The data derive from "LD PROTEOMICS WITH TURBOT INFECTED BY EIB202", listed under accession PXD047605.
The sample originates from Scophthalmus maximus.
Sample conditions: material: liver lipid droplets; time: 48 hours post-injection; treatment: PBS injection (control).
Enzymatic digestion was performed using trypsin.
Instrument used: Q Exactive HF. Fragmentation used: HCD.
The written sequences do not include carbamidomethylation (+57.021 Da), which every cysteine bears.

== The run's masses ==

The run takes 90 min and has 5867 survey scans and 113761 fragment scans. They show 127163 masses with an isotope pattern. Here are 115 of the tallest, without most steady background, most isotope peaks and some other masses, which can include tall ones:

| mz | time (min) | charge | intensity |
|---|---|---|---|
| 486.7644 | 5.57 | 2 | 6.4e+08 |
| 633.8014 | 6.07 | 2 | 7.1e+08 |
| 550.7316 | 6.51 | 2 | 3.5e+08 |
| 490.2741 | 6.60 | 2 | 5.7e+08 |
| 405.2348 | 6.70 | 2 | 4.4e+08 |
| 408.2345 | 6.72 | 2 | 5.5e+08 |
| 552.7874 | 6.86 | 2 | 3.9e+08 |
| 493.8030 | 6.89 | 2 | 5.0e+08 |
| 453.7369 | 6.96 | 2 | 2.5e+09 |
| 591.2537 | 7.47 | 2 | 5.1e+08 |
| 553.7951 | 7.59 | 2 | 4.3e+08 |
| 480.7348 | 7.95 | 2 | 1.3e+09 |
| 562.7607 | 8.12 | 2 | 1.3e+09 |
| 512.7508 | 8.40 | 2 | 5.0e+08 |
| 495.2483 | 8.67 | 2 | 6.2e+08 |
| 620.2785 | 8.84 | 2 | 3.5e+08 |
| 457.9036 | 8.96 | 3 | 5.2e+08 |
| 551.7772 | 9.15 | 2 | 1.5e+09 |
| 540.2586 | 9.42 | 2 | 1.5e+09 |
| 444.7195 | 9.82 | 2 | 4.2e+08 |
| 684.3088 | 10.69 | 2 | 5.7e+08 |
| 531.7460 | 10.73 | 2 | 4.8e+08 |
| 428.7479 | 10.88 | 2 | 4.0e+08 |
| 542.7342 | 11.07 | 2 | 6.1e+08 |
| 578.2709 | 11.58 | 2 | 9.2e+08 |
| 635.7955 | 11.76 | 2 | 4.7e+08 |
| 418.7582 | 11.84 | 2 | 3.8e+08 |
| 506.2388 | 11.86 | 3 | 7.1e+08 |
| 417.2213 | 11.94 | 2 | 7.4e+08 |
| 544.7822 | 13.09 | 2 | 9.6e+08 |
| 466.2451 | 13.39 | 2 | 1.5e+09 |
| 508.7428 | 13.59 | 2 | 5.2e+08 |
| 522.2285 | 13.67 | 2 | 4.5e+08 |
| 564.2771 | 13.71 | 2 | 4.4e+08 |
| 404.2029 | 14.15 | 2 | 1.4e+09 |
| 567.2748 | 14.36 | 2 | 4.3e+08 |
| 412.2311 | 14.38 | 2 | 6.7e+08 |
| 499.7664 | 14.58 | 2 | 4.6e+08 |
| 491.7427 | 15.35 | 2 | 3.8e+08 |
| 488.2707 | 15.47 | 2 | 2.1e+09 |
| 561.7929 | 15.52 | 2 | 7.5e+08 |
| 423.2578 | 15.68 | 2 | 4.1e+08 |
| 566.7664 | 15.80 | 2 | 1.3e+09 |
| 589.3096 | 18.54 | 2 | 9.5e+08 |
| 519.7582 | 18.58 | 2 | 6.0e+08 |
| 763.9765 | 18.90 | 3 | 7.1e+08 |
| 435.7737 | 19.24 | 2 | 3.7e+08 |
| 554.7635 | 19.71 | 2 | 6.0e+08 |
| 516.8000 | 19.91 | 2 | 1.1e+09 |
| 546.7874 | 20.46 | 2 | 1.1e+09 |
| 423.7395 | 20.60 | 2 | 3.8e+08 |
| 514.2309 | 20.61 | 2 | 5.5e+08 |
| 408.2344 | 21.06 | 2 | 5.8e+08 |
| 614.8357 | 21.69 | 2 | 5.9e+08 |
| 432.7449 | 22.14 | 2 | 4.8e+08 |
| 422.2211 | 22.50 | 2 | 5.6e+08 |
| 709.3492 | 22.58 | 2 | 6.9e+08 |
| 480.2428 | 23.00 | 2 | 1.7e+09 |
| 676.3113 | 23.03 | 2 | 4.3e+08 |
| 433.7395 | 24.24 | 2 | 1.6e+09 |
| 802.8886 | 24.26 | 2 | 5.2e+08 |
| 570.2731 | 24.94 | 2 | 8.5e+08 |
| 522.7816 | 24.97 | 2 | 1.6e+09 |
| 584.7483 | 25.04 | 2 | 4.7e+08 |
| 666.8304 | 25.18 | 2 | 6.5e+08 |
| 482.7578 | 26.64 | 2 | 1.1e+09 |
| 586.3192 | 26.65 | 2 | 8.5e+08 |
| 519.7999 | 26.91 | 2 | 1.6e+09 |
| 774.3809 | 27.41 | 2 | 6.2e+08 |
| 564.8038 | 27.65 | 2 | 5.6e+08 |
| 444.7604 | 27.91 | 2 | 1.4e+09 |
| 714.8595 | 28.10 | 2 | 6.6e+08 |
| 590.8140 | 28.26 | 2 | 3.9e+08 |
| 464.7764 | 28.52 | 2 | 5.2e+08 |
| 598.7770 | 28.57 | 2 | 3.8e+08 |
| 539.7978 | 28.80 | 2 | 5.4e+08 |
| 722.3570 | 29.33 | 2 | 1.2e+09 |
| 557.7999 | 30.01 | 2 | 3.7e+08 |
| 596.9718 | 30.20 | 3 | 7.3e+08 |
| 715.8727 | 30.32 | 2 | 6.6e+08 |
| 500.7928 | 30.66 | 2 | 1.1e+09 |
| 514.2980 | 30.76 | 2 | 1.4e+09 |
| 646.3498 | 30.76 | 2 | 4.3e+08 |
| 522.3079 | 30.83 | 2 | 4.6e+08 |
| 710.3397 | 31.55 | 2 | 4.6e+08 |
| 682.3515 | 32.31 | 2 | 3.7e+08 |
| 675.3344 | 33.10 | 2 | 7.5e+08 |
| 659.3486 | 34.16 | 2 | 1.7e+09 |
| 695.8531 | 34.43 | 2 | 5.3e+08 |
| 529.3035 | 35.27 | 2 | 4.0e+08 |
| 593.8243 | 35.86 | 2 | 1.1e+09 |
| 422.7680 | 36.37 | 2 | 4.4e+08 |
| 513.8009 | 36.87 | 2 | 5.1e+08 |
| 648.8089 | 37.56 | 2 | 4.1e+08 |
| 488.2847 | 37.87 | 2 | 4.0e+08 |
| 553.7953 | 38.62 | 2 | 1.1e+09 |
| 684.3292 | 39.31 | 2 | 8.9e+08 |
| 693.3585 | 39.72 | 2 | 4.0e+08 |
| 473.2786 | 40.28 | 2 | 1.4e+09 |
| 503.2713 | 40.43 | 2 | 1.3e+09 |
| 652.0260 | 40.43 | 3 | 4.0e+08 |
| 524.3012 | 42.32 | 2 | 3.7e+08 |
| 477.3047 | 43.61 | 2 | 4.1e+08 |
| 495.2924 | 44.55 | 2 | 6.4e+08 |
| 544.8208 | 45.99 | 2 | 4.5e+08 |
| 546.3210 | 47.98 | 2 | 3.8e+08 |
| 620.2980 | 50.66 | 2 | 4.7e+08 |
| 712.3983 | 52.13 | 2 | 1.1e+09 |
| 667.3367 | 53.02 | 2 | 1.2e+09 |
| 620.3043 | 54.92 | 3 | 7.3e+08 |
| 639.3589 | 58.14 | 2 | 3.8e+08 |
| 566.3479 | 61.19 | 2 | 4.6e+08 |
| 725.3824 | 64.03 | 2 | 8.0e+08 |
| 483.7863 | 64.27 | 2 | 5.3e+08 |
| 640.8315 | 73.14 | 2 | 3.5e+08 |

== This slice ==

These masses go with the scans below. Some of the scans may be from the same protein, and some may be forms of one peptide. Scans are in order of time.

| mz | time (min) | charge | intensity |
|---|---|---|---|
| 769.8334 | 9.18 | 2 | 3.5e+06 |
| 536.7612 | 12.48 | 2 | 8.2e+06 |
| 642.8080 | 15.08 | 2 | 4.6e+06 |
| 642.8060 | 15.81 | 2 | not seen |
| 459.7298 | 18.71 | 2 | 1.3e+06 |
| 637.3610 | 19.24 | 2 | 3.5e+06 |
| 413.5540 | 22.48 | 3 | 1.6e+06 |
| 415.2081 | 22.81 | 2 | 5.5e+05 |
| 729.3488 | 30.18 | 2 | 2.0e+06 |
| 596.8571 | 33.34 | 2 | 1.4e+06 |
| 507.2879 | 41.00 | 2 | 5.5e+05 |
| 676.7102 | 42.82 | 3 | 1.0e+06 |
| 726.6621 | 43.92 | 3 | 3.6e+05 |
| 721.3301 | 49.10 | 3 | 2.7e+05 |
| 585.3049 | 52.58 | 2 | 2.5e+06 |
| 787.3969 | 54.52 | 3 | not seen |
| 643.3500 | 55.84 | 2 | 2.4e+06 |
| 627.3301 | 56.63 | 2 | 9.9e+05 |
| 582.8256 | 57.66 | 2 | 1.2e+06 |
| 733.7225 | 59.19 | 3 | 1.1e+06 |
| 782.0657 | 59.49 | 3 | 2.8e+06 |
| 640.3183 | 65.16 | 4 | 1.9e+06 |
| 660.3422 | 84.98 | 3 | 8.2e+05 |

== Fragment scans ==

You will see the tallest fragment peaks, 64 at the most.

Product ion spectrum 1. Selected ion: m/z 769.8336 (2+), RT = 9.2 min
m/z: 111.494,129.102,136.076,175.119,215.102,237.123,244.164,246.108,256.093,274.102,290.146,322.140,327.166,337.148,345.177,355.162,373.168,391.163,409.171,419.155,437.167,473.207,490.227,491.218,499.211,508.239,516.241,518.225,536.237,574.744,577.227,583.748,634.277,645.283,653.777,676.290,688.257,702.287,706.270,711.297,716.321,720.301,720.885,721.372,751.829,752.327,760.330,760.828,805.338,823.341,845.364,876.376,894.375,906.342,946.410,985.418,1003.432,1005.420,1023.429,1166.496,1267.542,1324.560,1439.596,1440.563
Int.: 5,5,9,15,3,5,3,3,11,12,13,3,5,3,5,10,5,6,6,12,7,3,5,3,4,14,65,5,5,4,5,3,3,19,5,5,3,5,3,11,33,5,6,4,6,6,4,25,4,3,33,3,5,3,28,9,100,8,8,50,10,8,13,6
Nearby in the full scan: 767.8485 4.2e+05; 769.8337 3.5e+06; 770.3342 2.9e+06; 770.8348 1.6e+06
Likeliest peptide: unidentified

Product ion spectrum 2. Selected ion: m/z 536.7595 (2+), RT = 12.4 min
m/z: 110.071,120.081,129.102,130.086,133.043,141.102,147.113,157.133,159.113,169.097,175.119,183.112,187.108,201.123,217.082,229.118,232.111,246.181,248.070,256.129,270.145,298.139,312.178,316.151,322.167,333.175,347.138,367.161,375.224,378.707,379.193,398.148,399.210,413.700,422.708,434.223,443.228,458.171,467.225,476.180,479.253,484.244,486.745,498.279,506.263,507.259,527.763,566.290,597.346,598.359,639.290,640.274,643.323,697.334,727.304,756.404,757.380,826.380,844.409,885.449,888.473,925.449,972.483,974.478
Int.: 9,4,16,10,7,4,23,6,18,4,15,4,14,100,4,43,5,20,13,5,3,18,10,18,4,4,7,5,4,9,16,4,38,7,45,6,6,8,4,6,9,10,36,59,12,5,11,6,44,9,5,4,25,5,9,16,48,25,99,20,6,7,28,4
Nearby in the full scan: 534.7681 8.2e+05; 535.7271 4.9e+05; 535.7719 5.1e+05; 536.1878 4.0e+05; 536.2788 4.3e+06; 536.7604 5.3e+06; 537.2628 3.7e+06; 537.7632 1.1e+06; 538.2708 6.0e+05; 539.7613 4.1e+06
Likeliest peptide: DLSCVVSHR
Confidence: very likely, 90%
Peak labels: 201.123 = a2; 844.409 = y7; 498.279 = y4; 757.380 = y6; 422.708 = y7^2+; 597.346 = y5; 229.118 = b2; 399.210 = y3; 298.139 = b3-H2O; 316.151 = b3; 379.193 = y6^2+; 175.119 = y1; 248.070 = internal SC; 527.763 = p-H2O^2+; 312.178 = y2; 110.071 = H immonium; 479.253 = y8^2+; 458.171 = b4-H2O; 133.043 = C(cam) immonium; 347.138 = internal SCV; 413.700 = y7-H2O^2+; 476.180 = b4
Looks chimeric with: VSELHMEVK (2+, m/z 536.28): 147.113 = y1; 187.108 = b2; 246.181 = y2; 375.224 = y3; 506.263 = y4; 566.290 = b5; 643.323 = y5; 697.334 = b6; 756.404 = y6; 826.380 = b7; 885.449 = y7; 925.449 = b8; 972.483 = y8

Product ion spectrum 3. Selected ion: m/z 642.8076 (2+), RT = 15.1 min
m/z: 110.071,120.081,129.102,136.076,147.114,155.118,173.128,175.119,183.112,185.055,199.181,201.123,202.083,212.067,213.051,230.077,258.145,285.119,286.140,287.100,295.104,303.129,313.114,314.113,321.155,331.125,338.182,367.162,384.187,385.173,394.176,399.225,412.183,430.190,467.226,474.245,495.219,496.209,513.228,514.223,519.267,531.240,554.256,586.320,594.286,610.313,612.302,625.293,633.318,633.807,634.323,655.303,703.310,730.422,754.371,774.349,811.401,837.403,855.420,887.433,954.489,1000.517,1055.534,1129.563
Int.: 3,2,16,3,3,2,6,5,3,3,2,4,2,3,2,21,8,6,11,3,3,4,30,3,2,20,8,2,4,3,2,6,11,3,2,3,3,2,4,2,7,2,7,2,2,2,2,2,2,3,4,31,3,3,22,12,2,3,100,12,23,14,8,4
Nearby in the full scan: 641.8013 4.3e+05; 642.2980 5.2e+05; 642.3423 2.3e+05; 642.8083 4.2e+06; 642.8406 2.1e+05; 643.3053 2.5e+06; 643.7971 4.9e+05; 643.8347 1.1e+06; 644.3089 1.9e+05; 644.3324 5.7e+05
Likeliest peptide: DNTVTVTSEYR
Confidence: near certain, 99%
Peak labels: 855.420 = y7; 655.303 = y5; 313.114 = b3-H2O; 954.489 = y8; 754.371 = y6; 230.077 = b2; 331.125 = b3; 412.183 = b4-H2O; 1055.534 = y9; 338.182 = y2; 554.256 = y4; 519.267 = y9-H2O^2+; 173.128 = internal TV-CO; 175.119 = y1; 303.129 = a3; 201.123 = internal TV; 513.228 = b5-H2O; 633.807 = p-H2O^2+; 212.067 = b2-H2O; 430.190 = b4; 136.076 = Y immonium; 183.112 = internal TV-H2O; 837.403 = y7-H2O; 213.051 = b2-NH3; 467.226 = y3; 531.240 = b5; 202.083 = a2; 321.155 = y2-NH3; 612.302 = b6-H2O

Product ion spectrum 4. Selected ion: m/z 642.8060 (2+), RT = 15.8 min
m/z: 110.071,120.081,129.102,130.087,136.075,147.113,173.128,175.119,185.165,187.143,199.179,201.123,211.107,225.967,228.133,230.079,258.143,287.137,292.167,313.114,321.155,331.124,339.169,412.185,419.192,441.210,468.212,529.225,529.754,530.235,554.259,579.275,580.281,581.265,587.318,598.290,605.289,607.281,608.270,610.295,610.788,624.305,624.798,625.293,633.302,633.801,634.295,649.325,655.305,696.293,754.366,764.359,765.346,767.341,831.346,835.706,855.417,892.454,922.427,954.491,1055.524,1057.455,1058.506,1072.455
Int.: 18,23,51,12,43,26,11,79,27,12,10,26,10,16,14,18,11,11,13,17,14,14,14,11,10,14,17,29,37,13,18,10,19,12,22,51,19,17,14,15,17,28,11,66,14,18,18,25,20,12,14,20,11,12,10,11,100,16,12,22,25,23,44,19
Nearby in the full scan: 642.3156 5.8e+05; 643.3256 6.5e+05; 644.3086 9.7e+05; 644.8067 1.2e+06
Same precursor as scan 3. Recurring here: scan 3's b3, y1, y4, y5, y6, y7, y8 and y9.
Likeliest peptide: DNTVTVTSEYR
Confidence: near certain, 99%
Peak labels: 855.417 = y7; 175.119 = y1; 136.075 = Y immonium; 1055.524 = y9; 954.491 = y8; 655.305 = y5; 230.079 = b2; 554.259 = y4; 634.295 = p-NH3^2+; 633.801 = p-H2O^2+; 313.114 = b3-H2O; 331.124 = b3; 321.155 = y2-NH3; 754.366 = y6; 412.185 = b4-H2O

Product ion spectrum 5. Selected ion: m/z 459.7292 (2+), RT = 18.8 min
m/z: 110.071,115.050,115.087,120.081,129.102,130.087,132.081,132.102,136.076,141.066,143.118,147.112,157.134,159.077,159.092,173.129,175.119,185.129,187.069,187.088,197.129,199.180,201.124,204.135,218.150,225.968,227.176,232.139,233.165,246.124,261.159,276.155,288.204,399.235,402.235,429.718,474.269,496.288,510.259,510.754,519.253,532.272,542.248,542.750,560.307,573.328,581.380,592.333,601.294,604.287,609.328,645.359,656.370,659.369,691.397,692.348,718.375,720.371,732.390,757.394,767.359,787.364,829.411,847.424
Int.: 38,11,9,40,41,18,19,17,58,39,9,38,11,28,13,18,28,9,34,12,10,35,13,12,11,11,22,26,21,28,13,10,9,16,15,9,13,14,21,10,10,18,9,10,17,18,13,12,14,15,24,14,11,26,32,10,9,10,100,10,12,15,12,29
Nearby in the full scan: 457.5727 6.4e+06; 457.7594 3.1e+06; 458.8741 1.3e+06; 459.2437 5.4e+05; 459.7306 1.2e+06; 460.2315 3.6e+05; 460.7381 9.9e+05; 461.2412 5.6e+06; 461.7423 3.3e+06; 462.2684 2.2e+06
Likeliest peptide: ADSLRDEL
Confidence: very likely, 85%
Peak labels: 732.390 = y6; 187.069 = b2; 847.424 = y7; 159.077 = a2; 532.272 = y4; 132.102 = y1; 787.364 = b7; 645.359 = y5; 829.411 = y7-H2O

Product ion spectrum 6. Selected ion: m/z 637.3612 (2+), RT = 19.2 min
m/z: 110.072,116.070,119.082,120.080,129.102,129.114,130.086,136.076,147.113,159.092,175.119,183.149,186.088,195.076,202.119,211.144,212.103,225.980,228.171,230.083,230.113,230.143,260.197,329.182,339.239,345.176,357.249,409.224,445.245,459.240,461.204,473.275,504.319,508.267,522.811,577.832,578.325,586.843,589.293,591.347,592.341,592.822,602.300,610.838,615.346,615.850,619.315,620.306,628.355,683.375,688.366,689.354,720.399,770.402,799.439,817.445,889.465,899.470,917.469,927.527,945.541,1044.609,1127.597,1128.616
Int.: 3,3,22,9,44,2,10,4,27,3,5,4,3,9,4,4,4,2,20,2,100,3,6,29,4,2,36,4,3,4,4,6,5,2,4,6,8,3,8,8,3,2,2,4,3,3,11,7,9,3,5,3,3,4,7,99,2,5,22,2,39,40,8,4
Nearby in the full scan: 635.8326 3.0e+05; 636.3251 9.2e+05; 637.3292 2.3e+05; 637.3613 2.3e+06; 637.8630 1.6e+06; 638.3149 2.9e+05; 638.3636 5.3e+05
Likeliest peptide: TQVKPESFPLK
Confidence: near certain, 99%
Peak labels: 230.113 = b2; 817.445 = y7; 129.102 = y1-H2O; 1044.609 = y9; 945.541 = y8; 357.249 = y3; 329.182 = b3; 147.113 = y1; 917.469 = b8; 228.171 = internal VK; 130.086 = y1-NH3; 628.355 = p-H2O^2+; 120.080 = F immonium; 591.347 = y5; 578.325 = y10-NH3^2+; 1127.597 = b10; 799.439 = y7-H2O; 577.832 = y10-H2O^2+; 473.275 = y8^2+; 260.197 = y2; 899.470 = b8-H2O; 504.319 = y4; 522.811 = y9^2+; 211.144 = internal PL; 212.103 = b2-H2O; 183.149 = internal PL-CO; 202.119 = a2; 461.204 = internal PESF; 409.224 = y7^2+; 459.240 = b8^2+; 339.239 = y3-H2O; 770.402 = b7; 720.399 = y6; 683.375 = b6; 445.245 = internal SFPL; 586.843 = y10^2+; 927.527 = y8-H2O

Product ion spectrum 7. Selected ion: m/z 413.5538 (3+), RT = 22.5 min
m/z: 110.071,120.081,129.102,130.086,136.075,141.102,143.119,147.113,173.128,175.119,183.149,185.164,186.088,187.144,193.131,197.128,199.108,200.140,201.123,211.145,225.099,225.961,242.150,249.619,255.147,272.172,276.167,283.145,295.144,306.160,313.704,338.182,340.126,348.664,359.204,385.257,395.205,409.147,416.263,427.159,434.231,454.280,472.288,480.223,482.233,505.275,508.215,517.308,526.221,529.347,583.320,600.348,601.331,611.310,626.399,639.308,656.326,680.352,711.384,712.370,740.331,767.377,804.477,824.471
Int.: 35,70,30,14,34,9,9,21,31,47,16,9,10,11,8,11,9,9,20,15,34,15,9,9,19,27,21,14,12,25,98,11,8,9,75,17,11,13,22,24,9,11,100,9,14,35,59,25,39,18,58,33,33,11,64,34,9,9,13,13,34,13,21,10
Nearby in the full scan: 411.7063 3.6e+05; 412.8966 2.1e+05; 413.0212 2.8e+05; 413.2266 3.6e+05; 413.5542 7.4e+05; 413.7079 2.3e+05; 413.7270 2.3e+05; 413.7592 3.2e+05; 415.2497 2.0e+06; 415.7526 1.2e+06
Likeliest peptide: DSHSVLQLSPR
Confidence: near certain, 99%
Peak labels: 472.288 = y4; 359.204 = y3; 508.215 = b5-H2O; 583.320 = y5-NH3; 175.119 = y1; 526.221 = b5; 110.071 = H immonium; 639.308 = b6; 600.348 = y5; 272.172 = y2; 427.159 = b4; 255.147 = y2-NH3; 767.377 = b7; 409.147 = b4-H2O; 454.280 = y4-H2O; 340.126 = b3

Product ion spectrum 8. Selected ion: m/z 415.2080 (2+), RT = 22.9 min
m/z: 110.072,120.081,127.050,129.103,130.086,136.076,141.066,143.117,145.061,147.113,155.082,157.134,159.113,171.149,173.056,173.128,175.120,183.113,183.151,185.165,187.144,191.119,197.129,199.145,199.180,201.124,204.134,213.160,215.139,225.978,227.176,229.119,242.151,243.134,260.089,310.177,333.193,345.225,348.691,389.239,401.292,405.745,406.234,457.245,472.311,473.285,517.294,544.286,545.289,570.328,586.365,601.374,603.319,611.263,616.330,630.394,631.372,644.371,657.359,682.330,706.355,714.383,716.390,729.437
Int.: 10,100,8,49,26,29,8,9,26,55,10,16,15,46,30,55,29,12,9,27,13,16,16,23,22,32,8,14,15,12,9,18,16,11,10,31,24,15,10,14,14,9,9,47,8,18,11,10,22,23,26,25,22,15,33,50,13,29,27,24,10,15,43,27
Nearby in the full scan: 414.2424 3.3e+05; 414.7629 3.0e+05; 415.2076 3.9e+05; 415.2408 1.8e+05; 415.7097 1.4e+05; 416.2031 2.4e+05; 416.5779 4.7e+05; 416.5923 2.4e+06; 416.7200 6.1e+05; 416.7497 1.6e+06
Likeliest peptide: DGSLFYK
Confidence: near certain, 99%
Peak labels: 120.081 = F immonium; 147.113 = y1; 129.103 = y1-H2O; 457.245 = y3; 310.177 = y2; 173.056 = b2; 136.076 = Y immonium; 657.359 = y5; 130.086 = y1-NH3; 145.061 = a2; 570.328 = y4; 714.383 = y6; 260.089 = b3; 348.691 = y6-H2O^2+

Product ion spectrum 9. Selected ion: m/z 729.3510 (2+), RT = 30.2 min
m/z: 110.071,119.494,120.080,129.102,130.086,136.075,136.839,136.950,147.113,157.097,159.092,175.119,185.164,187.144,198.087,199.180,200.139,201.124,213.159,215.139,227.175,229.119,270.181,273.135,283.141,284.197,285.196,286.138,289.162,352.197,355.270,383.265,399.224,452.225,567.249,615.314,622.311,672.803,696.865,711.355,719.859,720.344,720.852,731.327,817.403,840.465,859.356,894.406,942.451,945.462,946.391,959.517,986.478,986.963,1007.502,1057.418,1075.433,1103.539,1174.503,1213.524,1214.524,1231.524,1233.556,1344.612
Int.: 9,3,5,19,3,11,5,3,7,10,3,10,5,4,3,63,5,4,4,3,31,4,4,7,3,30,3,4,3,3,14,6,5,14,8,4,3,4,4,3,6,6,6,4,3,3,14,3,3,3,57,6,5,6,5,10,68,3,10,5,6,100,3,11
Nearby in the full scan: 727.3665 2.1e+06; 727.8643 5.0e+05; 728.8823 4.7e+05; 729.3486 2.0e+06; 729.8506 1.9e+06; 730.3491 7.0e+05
Likeliest peptide: ILGVESEYDYNR
Confidence: near certain, 99%
Peak labels: 1231.524 = y10; 1075.433 = y8; 199.180 = a2; 946.391 = y7; 227.175 = b2; 284.197 = b3; 129.102 = internal GV-CO; 452.225 = y3; 355.270 = a4; 859.356 = y6; 136.075 = Y immonium; 1344.612 = y11; 175.119 = y1; 1174.503 = y9; 1057.418 = y8-H2O; 157.097 = internal GV; 567.249 = y4; 1214.524 = y10-H2O isotope; 720.852 = p-H2O^2+ isotope; 720.344 = p-H2O^2+; 383.265 = b4; 399.224 = internal LGVE; 1213.524 = y10-H2O; 270.181 = internal LGV; 286.138 = internal GVE; 201.124 = internal VE-CO; 229.119 = internal VE; 672.803 = y11^2+; 289.162 = y2

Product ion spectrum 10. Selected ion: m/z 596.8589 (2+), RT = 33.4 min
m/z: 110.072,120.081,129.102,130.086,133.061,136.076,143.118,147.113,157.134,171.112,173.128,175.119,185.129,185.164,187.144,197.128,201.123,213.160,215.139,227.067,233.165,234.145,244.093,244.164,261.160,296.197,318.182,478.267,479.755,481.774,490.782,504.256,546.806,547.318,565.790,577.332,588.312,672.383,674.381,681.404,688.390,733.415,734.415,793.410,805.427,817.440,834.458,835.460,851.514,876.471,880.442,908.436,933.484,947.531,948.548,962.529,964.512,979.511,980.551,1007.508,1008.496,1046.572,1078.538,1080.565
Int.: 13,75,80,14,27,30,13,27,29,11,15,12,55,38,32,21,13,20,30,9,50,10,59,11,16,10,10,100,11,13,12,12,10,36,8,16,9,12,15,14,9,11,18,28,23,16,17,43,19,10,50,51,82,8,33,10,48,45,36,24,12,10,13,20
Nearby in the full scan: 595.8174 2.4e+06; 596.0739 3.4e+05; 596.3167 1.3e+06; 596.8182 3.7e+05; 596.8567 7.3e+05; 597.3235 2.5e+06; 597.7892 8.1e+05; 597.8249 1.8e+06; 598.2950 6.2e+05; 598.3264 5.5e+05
Likeliest peptide: VLEGLHNLGIK
Confidence: near certain, 98%
Peak labels: 129.102 = y1-H2O; 185.164 = a2; 980.551 = y9; 547.318 = y10^2+; 147.113 = y1; 213.160 = b2; 851.514 = y8; 681.404 = y6; 130.086 = y1-NH3; 110.072 = H immonium; 481.774 = y9-H2O^2+; 490.782 = y9^2+
Looks chimeric with: ITVSSEVPFSK (2+, m/z 597.32): 215.139 = b2; 234.145 = y2; 478.267 = y4; 577.332 = y5; 793.410 = y7; 880.442 = y8; 979.511 = y9

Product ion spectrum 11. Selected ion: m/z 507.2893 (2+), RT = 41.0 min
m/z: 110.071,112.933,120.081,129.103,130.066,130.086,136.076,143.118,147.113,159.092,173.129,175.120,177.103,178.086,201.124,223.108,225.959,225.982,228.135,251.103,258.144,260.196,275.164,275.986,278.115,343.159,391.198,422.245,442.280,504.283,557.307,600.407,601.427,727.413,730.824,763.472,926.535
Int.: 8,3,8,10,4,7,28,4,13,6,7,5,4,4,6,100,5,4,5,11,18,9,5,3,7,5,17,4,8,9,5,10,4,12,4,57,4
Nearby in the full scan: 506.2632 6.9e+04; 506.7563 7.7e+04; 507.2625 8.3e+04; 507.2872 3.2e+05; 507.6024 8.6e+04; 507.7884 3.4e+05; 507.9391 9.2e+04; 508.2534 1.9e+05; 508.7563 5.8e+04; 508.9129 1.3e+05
Likeliest peptide: SYYNLIIK
Confidence: very likely, 85%
Peak labels: 223.108 = a2; 763.472 = y6; 136.076 = Y immonium; 391.198 = internal YNL; 147.113 = y1; 251.103 = b2; 129.103 = y1-H2O; 600.407 = y5; 504.283 = internal YNLI; 260.196 = y2; 130.086 = y1-NH3; 278.115 = internal YN; 228.135 = internal NL; 926.535 = y7

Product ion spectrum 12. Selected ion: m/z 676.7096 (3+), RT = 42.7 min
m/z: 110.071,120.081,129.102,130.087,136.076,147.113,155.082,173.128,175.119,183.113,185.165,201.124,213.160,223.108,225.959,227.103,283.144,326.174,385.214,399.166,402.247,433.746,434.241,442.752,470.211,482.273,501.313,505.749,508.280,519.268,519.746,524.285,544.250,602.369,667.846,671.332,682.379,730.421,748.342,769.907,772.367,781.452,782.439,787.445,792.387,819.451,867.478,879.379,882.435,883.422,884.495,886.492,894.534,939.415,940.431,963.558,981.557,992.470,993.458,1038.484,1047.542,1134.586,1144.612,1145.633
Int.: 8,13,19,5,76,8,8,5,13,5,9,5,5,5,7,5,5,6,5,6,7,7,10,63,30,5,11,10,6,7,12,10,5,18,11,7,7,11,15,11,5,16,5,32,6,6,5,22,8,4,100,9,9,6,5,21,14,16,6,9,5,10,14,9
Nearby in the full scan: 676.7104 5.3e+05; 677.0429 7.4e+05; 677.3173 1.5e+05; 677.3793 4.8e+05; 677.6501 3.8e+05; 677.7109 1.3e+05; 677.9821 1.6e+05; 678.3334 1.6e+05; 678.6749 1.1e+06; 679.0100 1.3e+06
Likeliest peptide: VKVEPEVLSYPGQTVNLR
Confidence: near certain, 99%
Peak labels: 884.495 = y8; 136.076 = Y immonium; 442.752 = y8^2+; 787.445 = y7; 963.558 = b9-H2O; 602.369 = y5; 781.452 = b7; 1144.612 = b10; 981.557 = b9; 175.119 = y1; 730.421 = y6; 501.313 = y4; 434.241 = y8-NH3^2+; 1134.586 = y10; 524.285 = y9^2+; 894.534 = b8; 185.165 = internal VL-CO; 155.082 = internal PG; 682.379 = b6; 433.746 = y8-H2O^2+; 402.247 = y3; 326.174 = internal VEP; 867.478 = y8-NH3; 213.160 = internal VL; 1047.542 = y9; 173.128 = internal LS-CO; 201.124 = internal LS; 385.214 = y3-NH3; 482.273 = b9-H2O^2+; 183.113 = internal LS-H2O; 227.103 = internal EP
Looks chimeric with: AHEHIFGM(ox)VLMNDWSAR (3+, m/z 677.32): 519.268 = y4; 748.342 = y6; 879.379 = y7; 939.415 = b8; 1038.484 = b9

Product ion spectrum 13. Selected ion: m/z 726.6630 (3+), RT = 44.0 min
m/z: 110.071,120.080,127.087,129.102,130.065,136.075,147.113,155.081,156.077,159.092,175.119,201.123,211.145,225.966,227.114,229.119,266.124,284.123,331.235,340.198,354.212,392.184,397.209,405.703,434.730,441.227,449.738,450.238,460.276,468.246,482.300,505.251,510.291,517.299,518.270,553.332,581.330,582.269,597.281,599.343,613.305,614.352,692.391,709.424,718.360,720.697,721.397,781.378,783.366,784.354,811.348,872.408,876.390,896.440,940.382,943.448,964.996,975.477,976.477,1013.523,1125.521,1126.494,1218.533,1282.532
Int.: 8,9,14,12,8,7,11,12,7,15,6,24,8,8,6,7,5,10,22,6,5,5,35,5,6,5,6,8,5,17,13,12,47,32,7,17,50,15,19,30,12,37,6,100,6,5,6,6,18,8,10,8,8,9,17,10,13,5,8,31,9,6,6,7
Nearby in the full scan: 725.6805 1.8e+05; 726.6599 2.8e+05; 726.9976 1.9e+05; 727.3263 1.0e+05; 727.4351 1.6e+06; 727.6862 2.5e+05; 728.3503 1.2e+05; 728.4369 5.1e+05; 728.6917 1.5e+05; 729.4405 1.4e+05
Likeliest peptide: HQAIM(ox)WINDIENDPM(ox)YR
Confidence: near certain, 99%
Peak labels: 597.281 = b5; 783.366 = b6; 940.382 = y7; 159.092 = W immonium; 582.269 = y4; 811.348 = y6; 1125.521 = b9; 896.440 = b7; 110.071 = H immonium; 518.270 = y4-CH4SO; 136.075 = Y immonium; 1282.532 = y10; 1218.533 = y10-CH4SO; 175.119 = y1; 392.184 = b6^2+; 266.124 = b2

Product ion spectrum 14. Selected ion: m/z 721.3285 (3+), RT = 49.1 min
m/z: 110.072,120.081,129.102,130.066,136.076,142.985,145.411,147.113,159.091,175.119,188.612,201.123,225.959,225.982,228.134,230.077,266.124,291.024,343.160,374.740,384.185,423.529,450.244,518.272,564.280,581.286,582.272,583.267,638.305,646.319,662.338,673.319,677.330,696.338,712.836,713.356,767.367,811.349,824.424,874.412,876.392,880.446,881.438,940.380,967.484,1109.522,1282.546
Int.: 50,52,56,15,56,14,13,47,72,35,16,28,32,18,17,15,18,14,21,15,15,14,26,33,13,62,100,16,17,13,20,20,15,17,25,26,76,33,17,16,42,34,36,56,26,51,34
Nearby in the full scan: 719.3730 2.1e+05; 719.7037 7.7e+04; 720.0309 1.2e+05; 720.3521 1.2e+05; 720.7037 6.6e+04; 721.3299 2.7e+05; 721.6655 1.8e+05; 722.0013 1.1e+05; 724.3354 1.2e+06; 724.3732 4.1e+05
Relative to scan 13, this peptide measures about 16.00 Da lighter. Shared peaks include that scan's b2, y1, y4, y6, y7 and y10. Moved by the same mass, divided by the ion's charge: scan 13's b5 to 581.286, b6 to 767.367, b6^2+ to 384.185, b7 to 880.446, b9 to 1109.522.
Likeliest peptide: HQAIMWINDIENDPM(ox)YR
Confidence: near certain, 99%
Peak labels: 582.272 = y4; 767.367 = b6; 159.091 = W immonium; 581.286 = b5; 940.380 = y7; 136.076 = Y immonium; 1109.522 = b9; 110.072 = H immonium; 175.119 = y1; 1282.546 = y10; 880.446 = b7; 518.272 = y4-CH4SO; 811.349 = y6; 450.244 = b4; 343.160 = internal IND; 266.124 = b2; 228.134 = internal IN; 230.077 = internal ND; 384.185 = b6^2+

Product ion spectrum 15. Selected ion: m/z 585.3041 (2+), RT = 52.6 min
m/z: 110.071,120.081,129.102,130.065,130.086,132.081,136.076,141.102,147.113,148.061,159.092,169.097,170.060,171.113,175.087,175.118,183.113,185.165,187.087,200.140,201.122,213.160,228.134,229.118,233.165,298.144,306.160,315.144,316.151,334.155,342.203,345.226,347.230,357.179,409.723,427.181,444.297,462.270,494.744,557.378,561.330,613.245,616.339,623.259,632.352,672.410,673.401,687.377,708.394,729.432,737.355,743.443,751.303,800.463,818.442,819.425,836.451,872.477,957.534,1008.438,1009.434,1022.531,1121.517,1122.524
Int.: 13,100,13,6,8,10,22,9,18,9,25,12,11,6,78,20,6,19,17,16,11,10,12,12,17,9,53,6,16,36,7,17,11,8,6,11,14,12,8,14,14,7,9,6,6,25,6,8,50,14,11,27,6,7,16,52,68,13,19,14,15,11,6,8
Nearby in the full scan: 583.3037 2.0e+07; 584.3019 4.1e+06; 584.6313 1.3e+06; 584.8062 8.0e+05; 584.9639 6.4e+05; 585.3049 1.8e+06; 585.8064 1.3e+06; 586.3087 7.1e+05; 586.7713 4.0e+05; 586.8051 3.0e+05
Likeliest peptide: FWQFVDTVK
Confidence: near certain, 99%
Peak labels: 120.081 = F immonium; 836.451 = y7; 306.160 = a2; 819.425 = y7-NH3; 708.394 = y6; 334.155 = b2; 159.092 = W immonium; 147.113 = y1; 818.442 = y7-H2O; 316.151 = internal VDT; 561.330 = y5; 129.102 = y1-H2O; 1022.531 = y8; 347.230 = y3; 201.122 = internal TV; 130.086 = y1-NH3; 409.723 = y7-H2O^2+; 183.113 = internal TV-H2O; 315.144 = internal WQ

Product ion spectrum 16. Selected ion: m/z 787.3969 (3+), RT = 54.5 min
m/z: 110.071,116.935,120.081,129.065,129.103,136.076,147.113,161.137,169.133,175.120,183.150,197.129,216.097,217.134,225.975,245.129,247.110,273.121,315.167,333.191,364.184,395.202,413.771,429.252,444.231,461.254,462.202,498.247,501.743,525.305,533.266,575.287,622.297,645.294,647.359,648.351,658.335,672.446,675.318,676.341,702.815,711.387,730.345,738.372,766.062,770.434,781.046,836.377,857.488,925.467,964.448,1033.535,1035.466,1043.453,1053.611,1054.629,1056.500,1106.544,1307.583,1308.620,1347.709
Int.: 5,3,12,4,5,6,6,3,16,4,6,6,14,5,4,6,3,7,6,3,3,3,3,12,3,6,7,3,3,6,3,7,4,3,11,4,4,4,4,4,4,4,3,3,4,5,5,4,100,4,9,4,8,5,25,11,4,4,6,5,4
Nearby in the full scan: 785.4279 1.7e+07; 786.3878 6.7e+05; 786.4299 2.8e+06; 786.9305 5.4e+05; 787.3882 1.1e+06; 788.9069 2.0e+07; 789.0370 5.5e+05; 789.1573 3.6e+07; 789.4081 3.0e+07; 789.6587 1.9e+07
Likeliest peptide: TNVM(ox)LTCQATGNPVPISVQWK
Confidence: near certain, 99%
Peak labels: 857.488 = y7; 1053.611 = y9; 169.133 = internal PV-CO; 216.097 = b2; 429.252 = y7^2+; 647.359 = y5; 1035.466 = b9; 462.202 = b4; 273.121 = internal TGN; 575.287 = b5; 1307.583 = b12; 197.129 = internal PV; 461.254 = y3; 315.167 = b3; 147.113 = y1; 525.305 = internal PISVQ; 129.103 = y1-H2O; 766.062 = p-CH4SO^3+; 676.341 = b6; 658.335 = b6-H2O; 711.387 = internal PISVQW; 836.377 = b7; 333.191 = y2; 247.110 = internal VM(ox); 444.231 = y3-NH3

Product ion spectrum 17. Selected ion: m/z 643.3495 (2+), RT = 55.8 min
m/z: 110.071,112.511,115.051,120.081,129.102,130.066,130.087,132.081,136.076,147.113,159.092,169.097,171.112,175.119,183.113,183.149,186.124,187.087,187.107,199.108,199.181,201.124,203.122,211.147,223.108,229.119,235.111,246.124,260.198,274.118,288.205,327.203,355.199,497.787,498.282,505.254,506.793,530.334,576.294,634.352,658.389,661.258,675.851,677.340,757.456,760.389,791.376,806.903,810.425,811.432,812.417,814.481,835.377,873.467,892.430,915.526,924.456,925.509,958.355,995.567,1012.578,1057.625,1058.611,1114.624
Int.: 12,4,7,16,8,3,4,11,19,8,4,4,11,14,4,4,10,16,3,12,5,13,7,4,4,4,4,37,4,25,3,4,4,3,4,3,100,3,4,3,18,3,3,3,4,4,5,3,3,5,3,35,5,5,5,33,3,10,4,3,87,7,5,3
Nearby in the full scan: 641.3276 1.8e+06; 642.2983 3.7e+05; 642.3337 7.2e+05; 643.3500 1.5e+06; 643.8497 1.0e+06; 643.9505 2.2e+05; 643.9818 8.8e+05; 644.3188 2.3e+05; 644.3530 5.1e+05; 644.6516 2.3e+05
Likeliest peptide: SWPTGVQELLR
Confidence: near certain, 99%
Peak labels: 506.793 = y9^2+; 1012.578 = y9; 246.124 = a2; 814.481 = y7; 915.526 = y8; 274.118 = b2; 658.389 = y5; 175.119 = y1; 199.108 = internal PT; 171.112 = internal PT-CO; 757.456 = y6; 159.092 = W immonium; 498.282 = y9-NH3^2+; 355.199 = internal PTGV; 288.205 = y2; 530.334 = y4; 497.787 = y9-H2O^2+

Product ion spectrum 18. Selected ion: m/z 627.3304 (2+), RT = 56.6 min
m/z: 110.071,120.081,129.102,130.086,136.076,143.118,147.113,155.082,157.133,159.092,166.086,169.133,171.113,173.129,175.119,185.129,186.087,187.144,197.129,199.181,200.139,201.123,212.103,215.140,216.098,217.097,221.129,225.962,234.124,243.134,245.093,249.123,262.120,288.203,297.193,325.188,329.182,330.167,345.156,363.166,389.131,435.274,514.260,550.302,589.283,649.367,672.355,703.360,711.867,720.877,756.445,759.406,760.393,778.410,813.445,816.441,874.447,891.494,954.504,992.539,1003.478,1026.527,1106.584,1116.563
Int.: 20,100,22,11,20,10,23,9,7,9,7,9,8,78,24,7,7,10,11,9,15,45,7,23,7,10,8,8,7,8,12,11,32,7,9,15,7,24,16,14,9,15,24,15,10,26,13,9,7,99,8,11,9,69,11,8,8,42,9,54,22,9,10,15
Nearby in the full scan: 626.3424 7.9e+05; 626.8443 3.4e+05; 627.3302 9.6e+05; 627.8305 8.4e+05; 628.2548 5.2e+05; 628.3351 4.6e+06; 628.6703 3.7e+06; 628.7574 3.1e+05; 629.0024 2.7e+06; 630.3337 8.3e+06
Likeliest peptide: FNTLEVDFIR
Confidence: near certain, 99%
Peak labels: 120.081 = F immonium; 778.410 = y6; 992.539 = y8; 891.494 = y7; 262.120 = b2; 649.367 = y5; 175.119 = y1; 345.156 = b3-H2O; 325.188 = y5^2+; 435.274 = y3; 550.302 = y4; 363.166 = b3; 245.093 = b2-NH3; 1106.584 = y9; 760.393 = y6-H2O; 288.203 = y2; 329.182 = internal NTL; 234.124 = a2

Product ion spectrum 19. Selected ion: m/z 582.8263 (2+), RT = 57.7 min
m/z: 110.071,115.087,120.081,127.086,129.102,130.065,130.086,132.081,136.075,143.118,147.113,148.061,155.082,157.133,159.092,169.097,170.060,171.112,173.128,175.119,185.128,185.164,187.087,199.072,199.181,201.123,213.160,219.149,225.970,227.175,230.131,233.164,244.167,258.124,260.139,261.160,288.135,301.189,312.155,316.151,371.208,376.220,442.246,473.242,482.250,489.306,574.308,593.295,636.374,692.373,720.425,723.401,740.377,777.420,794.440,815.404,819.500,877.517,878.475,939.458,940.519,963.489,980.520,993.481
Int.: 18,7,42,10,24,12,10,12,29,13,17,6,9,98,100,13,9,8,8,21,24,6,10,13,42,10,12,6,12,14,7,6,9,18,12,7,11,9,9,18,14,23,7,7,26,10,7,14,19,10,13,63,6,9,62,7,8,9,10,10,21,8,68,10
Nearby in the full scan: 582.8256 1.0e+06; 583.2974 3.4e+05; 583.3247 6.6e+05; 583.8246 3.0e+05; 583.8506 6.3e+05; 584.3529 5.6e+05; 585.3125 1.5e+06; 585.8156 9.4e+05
Likeliest peptide: AIWASFLTQK
Confidence: near certain, 99%
Peak labels: 159.092 = W immonium; 157.133 = a2; 980.520 = y8; 723.401 = y6; 794.440 = y7; 120.081 = F immonium; 482.250 = y8-NH3^2+; 129.102 = y1-H2O; 185.128 = b2; 376.220 = y3; 636.374 = y5; 258.124 = internal WA; 147.113 = y1; 371.208 = b3; 489.306 = y4; 130.086 = y1-NH3; 777.420 = y7-NH3; 963.489 = y8-NH3; 261.160 = internal FL; 442.246 = b4; 230.131 = internal WA-CO; 574.308 = p-NH3^2+; 233.164 = internal FL-CO

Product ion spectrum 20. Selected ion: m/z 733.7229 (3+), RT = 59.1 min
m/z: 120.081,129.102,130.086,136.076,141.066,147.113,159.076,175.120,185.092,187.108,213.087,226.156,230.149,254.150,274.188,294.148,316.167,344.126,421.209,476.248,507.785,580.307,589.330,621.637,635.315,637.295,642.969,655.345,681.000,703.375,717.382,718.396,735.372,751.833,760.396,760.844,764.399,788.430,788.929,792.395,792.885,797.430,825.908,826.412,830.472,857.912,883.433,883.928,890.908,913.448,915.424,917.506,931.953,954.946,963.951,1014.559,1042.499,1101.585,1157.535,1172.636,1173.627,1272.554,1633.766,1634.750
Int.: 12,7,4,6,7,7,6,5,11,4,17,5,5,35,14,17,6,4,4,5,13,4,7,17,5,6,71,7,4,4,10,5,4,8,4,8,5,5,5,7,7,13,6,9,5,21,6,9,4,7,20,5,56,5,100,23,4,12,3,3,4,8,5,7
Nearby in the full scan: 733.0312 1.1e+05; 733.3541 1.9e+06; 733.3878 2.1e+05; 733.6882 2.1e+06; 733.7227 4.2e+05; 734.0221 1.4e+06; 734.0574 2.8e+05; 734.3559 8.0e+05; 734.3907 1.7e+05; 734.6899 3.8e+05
Likeliest peptide: VSFSPSPPNLASPSIQISDVR with an M+1 precursor
Confidence: near certain, 99%
Peak labels: 1014.559 = y9; 274.188 = y2; 797.430 = y15^2+; 507.785 = y9^2+; 1101.585 = y10; 120.081 = F immonium; 717.382 = y6; 913.448 = b9; 589.330 = y5; 316.167 = b3-H2O; 788.929 = y15-NH3^2+; 917.506 = y8; 788.430 = y15-H2O^2+; 175.120 = y1; 476.248 = y4; 830.472 = y7; 580.307 = internal PPNLAS; 421.209 = b4; 187.108 = b2; 1172.636 = y11

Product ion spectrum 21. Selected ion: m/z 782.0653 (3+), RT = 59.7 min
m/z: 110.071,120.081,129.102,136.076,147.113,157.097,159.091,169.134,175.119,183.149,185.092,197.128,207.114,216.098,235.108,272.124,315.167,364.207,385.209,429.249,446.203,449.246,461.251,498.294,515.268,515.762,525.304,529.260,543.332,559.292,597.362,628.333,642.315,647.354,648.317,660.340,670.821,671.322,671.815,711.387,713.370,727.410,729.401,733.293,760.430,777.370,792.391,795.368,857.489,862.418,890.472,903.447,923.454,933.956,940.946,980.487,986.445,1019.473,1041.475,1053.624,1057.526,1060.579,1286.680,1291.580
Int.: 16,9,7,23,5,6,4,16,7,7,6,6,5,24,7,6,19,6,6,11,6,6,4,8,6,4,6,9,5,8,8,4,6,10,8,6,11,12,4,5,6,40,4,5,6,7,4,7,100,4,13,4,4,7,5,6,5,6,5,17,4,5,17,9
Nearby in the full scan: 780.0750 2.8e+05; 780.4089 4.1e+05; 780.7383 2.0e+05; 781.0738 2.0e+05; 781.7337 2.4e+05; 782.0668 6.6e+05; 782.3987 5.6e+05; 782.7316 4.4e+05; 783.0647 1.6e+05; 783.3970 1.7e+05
Against scan 16, this peptide measures about 15.99 Da lighter. Shared peaks include that scan's b2, b3, y1, y3, y5, y7 and y7^2+. Shifted by that mass: that scan's b4 to 446.203, b5 to 559.292, b6 to 660.340, b9 to 1019.473, b12 to 1291.580.
Likeliest peptide: TNVMLTCQATGNPVPISVQWK
Confidence: near certain, 99%
Peak labels: 857.489 = y7; 216.098 = b2; 315.167 = b3; 429.249 = y7^2+; 647.354 = y5; 1291.580 = b12; 559.292 = b5; 129.102 = y1-H2O; 760.430 = y6; 525.304 = internal PISVQ; 660.340 = b6; 446.203 = b4; 1019.473 = b9; 147.113 = y1; 711.387 = internal PISVQW; 159.091 = W immonium; 461.251 = y3

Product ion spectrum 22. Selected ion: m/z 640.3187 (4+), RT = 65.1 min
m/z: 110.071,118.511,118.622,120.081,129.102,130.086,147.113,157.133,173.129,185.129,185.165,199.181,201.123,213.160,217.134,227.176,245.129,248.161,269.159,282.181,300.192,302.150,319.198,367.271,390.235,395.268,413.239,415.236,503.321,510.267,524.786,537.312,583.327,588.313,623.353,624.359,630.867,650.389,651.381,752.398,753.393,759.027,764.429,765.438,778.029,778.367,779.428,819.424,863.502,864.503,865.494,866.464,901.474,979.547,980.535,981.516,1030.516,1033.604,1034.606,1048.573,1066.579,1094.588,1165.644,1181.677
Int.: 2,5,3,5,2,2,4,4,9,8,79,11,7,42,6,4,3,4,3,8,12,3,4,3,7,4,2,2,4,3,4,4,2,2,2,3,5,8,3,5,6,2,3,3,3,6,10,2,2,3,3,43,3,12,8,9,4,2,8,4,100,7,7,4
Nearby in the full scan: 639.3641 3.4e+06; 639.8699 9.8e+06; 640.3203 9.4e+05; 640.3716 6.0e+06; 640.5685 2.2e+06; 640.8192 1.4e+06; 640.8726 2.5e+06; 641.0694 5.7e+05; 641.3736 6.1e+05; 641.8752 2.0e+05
Likeliest peptide: ILGPFEEHEEFTVEDFHLLEK
Confidence: very likely, 90%
Peak labels: 199.181 = a2; 778.367 = y19^3+ isotope; 120.081 = F immonium; 147.113 = y1; 1030.516 = y8; 227.176 = b2; 778.029 = y19^3+; 901.474 = y7; 759.027 = y18^3+; 130.086 = y1-NH3; 110.071 = H immonium; 129.102 = y1-H2O
Looks chimeric with: LVSLSEFIAATK (2+, m/z 639.87): 213.160 = b2; 248.161 = y2; 300.192 = b3; 319.198 = y3; 390.235 = y4; 503.321 = y5; 650.389 = y6; 779.428 = y7; 866.464 = y8; 979.547 = y9; 1066.579 = y10; 1165.644 = y11

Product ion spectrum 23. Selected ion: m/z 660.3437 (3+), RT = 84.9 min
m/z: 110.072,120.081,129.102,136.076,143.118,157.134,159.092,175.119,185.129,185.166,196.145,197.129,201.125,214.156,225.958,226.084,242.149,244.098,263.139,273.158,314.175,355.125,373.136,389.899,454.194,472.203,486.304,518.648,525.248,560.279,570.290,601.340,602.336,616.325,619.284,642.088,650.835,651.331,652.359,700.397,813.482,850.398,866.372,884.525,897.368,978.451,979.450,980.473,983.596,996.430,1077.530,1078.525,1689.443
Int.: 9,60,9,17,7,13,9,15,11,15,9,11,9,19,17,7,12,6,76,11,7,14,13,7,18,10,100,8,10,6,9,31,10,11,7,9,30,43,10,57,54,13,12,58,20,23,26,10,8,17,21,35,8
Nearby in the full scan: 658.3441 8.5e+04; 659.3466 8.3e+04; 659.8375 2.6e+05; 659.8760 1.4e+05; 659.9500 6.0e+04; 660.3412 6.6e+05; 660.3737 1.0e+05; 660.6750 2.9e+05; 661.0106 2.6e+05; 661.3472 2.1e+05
Likeliest peptide: ENEVFYDVVAIVDPLTR
Confidence: near certain, 99%
Peak labels: 486.304 = y4; 120.081 = F immonium; 884.525 = y8; 700.397 = y6; 813.482 = y7; 601.340 = y5; 897.368 = b7; 454.194 = b4-H2O; 136.076 = Y immonium; 996.430 = b8; 175.119 = y1; 355.125 = b3-H2O; 373.136 = b3; 157.134 = internal AI-CO; 185.129 = internal AI; 472.203 = b4; 983.596 = y9; 226.084 = b2-H2O

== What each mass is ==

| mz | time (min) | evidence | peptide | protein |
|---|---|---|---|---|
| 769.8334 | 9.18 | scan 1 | no label | - |
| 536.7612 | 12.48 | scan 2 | DLSCVVSHR | si:ch73-22o12.1 |
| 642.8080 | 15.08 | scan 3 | DNTVTVTSEYR | si:ch73-22o12.1 |
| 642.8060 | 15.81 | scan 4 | DNTVTVTSEYR | si:ch73-22o12.1 |
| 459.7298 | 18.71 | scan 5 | ADSLRDEL | UGGT2 |
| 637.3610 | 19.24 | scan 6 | TQVKPESFPLK | si:ch73-22o12.1 |
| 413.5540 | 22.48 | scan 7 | DSHSVLQLSPR | UGGT2 |
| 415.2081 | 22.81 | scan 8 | DGSLFYK | UGGT2 |
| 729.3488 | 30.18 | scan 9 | ILGVESEYDYNR | UGGT2 |
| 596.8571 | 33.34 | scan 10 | VLEGLHNLGIK | UGGT2 |
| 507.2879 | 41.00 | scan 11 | SYYNLIIK | UGGT2 |
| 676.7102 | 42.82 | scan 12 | VKVEPEVLSYPGQTVNLR | si:ch73-22o12.1 |
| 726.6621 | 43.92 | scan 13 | HQAIM(ox)WINDIENDPM(ox)YR | UGGT2 |
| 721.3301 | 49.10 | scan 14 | HQAIMWINDIENDPM(ox)YR | UGGT2 |
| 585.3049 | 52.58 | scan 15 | FWQFVDTVK | UGGT2 |
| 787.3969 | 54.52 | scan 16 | TNVM(ox)LTCQATGNPVPISVQWK | si:ch73-22o12.1 |
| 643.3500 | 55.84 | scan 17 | SWPTGVQELLR | UGGT2 |
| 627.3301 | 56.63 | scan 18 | FNTLEVDFIR | UGGT2 |
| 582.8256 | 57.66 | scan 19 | AIWASFLTQK | UGGT2 |
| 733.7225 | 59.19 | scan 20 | VSFSPSPPNLASPSIQISDVR with an M+1 precursor | si:ch73-22o12.1 |
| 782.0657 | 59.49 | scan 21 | TNVMLTCQATGNPVPISVQWK | si:ch73-22o12.1 |
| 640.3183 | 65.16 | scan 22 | ILGPFEEHEEFTVEDFHLLEK | UGGT2 |
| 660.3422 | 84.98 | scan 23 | ENEVFYDVVAIVDPLTR | UGGT2 |

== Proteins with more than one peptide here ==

- Scans 2, 3, 4, 6, 12, 16, 20 and 21: 6 peptides of Si:ch73-22o12.1 (si:ch73-22o12.1, A0A8D3AB64). These scans cover residues 152-169, 217-237, 319-329, 340-359 and 382-402 of its 647 residues.
- Scans 5, 7, 8, 9, 10, 11, 13, 14, 15, 17, 18, 19, 22 and 23: 13 peptides of UDP-glucose ceramide glucosyltransferase-like 1 (UGGT2, A0A2U9CBK9). These scans cover residues 54-62, 75-82, 396-406, 431-458, 581-592, 594-600, 782-791, 834-843, 868-888, 940-967 and 1516-1523 of its 1523 residues.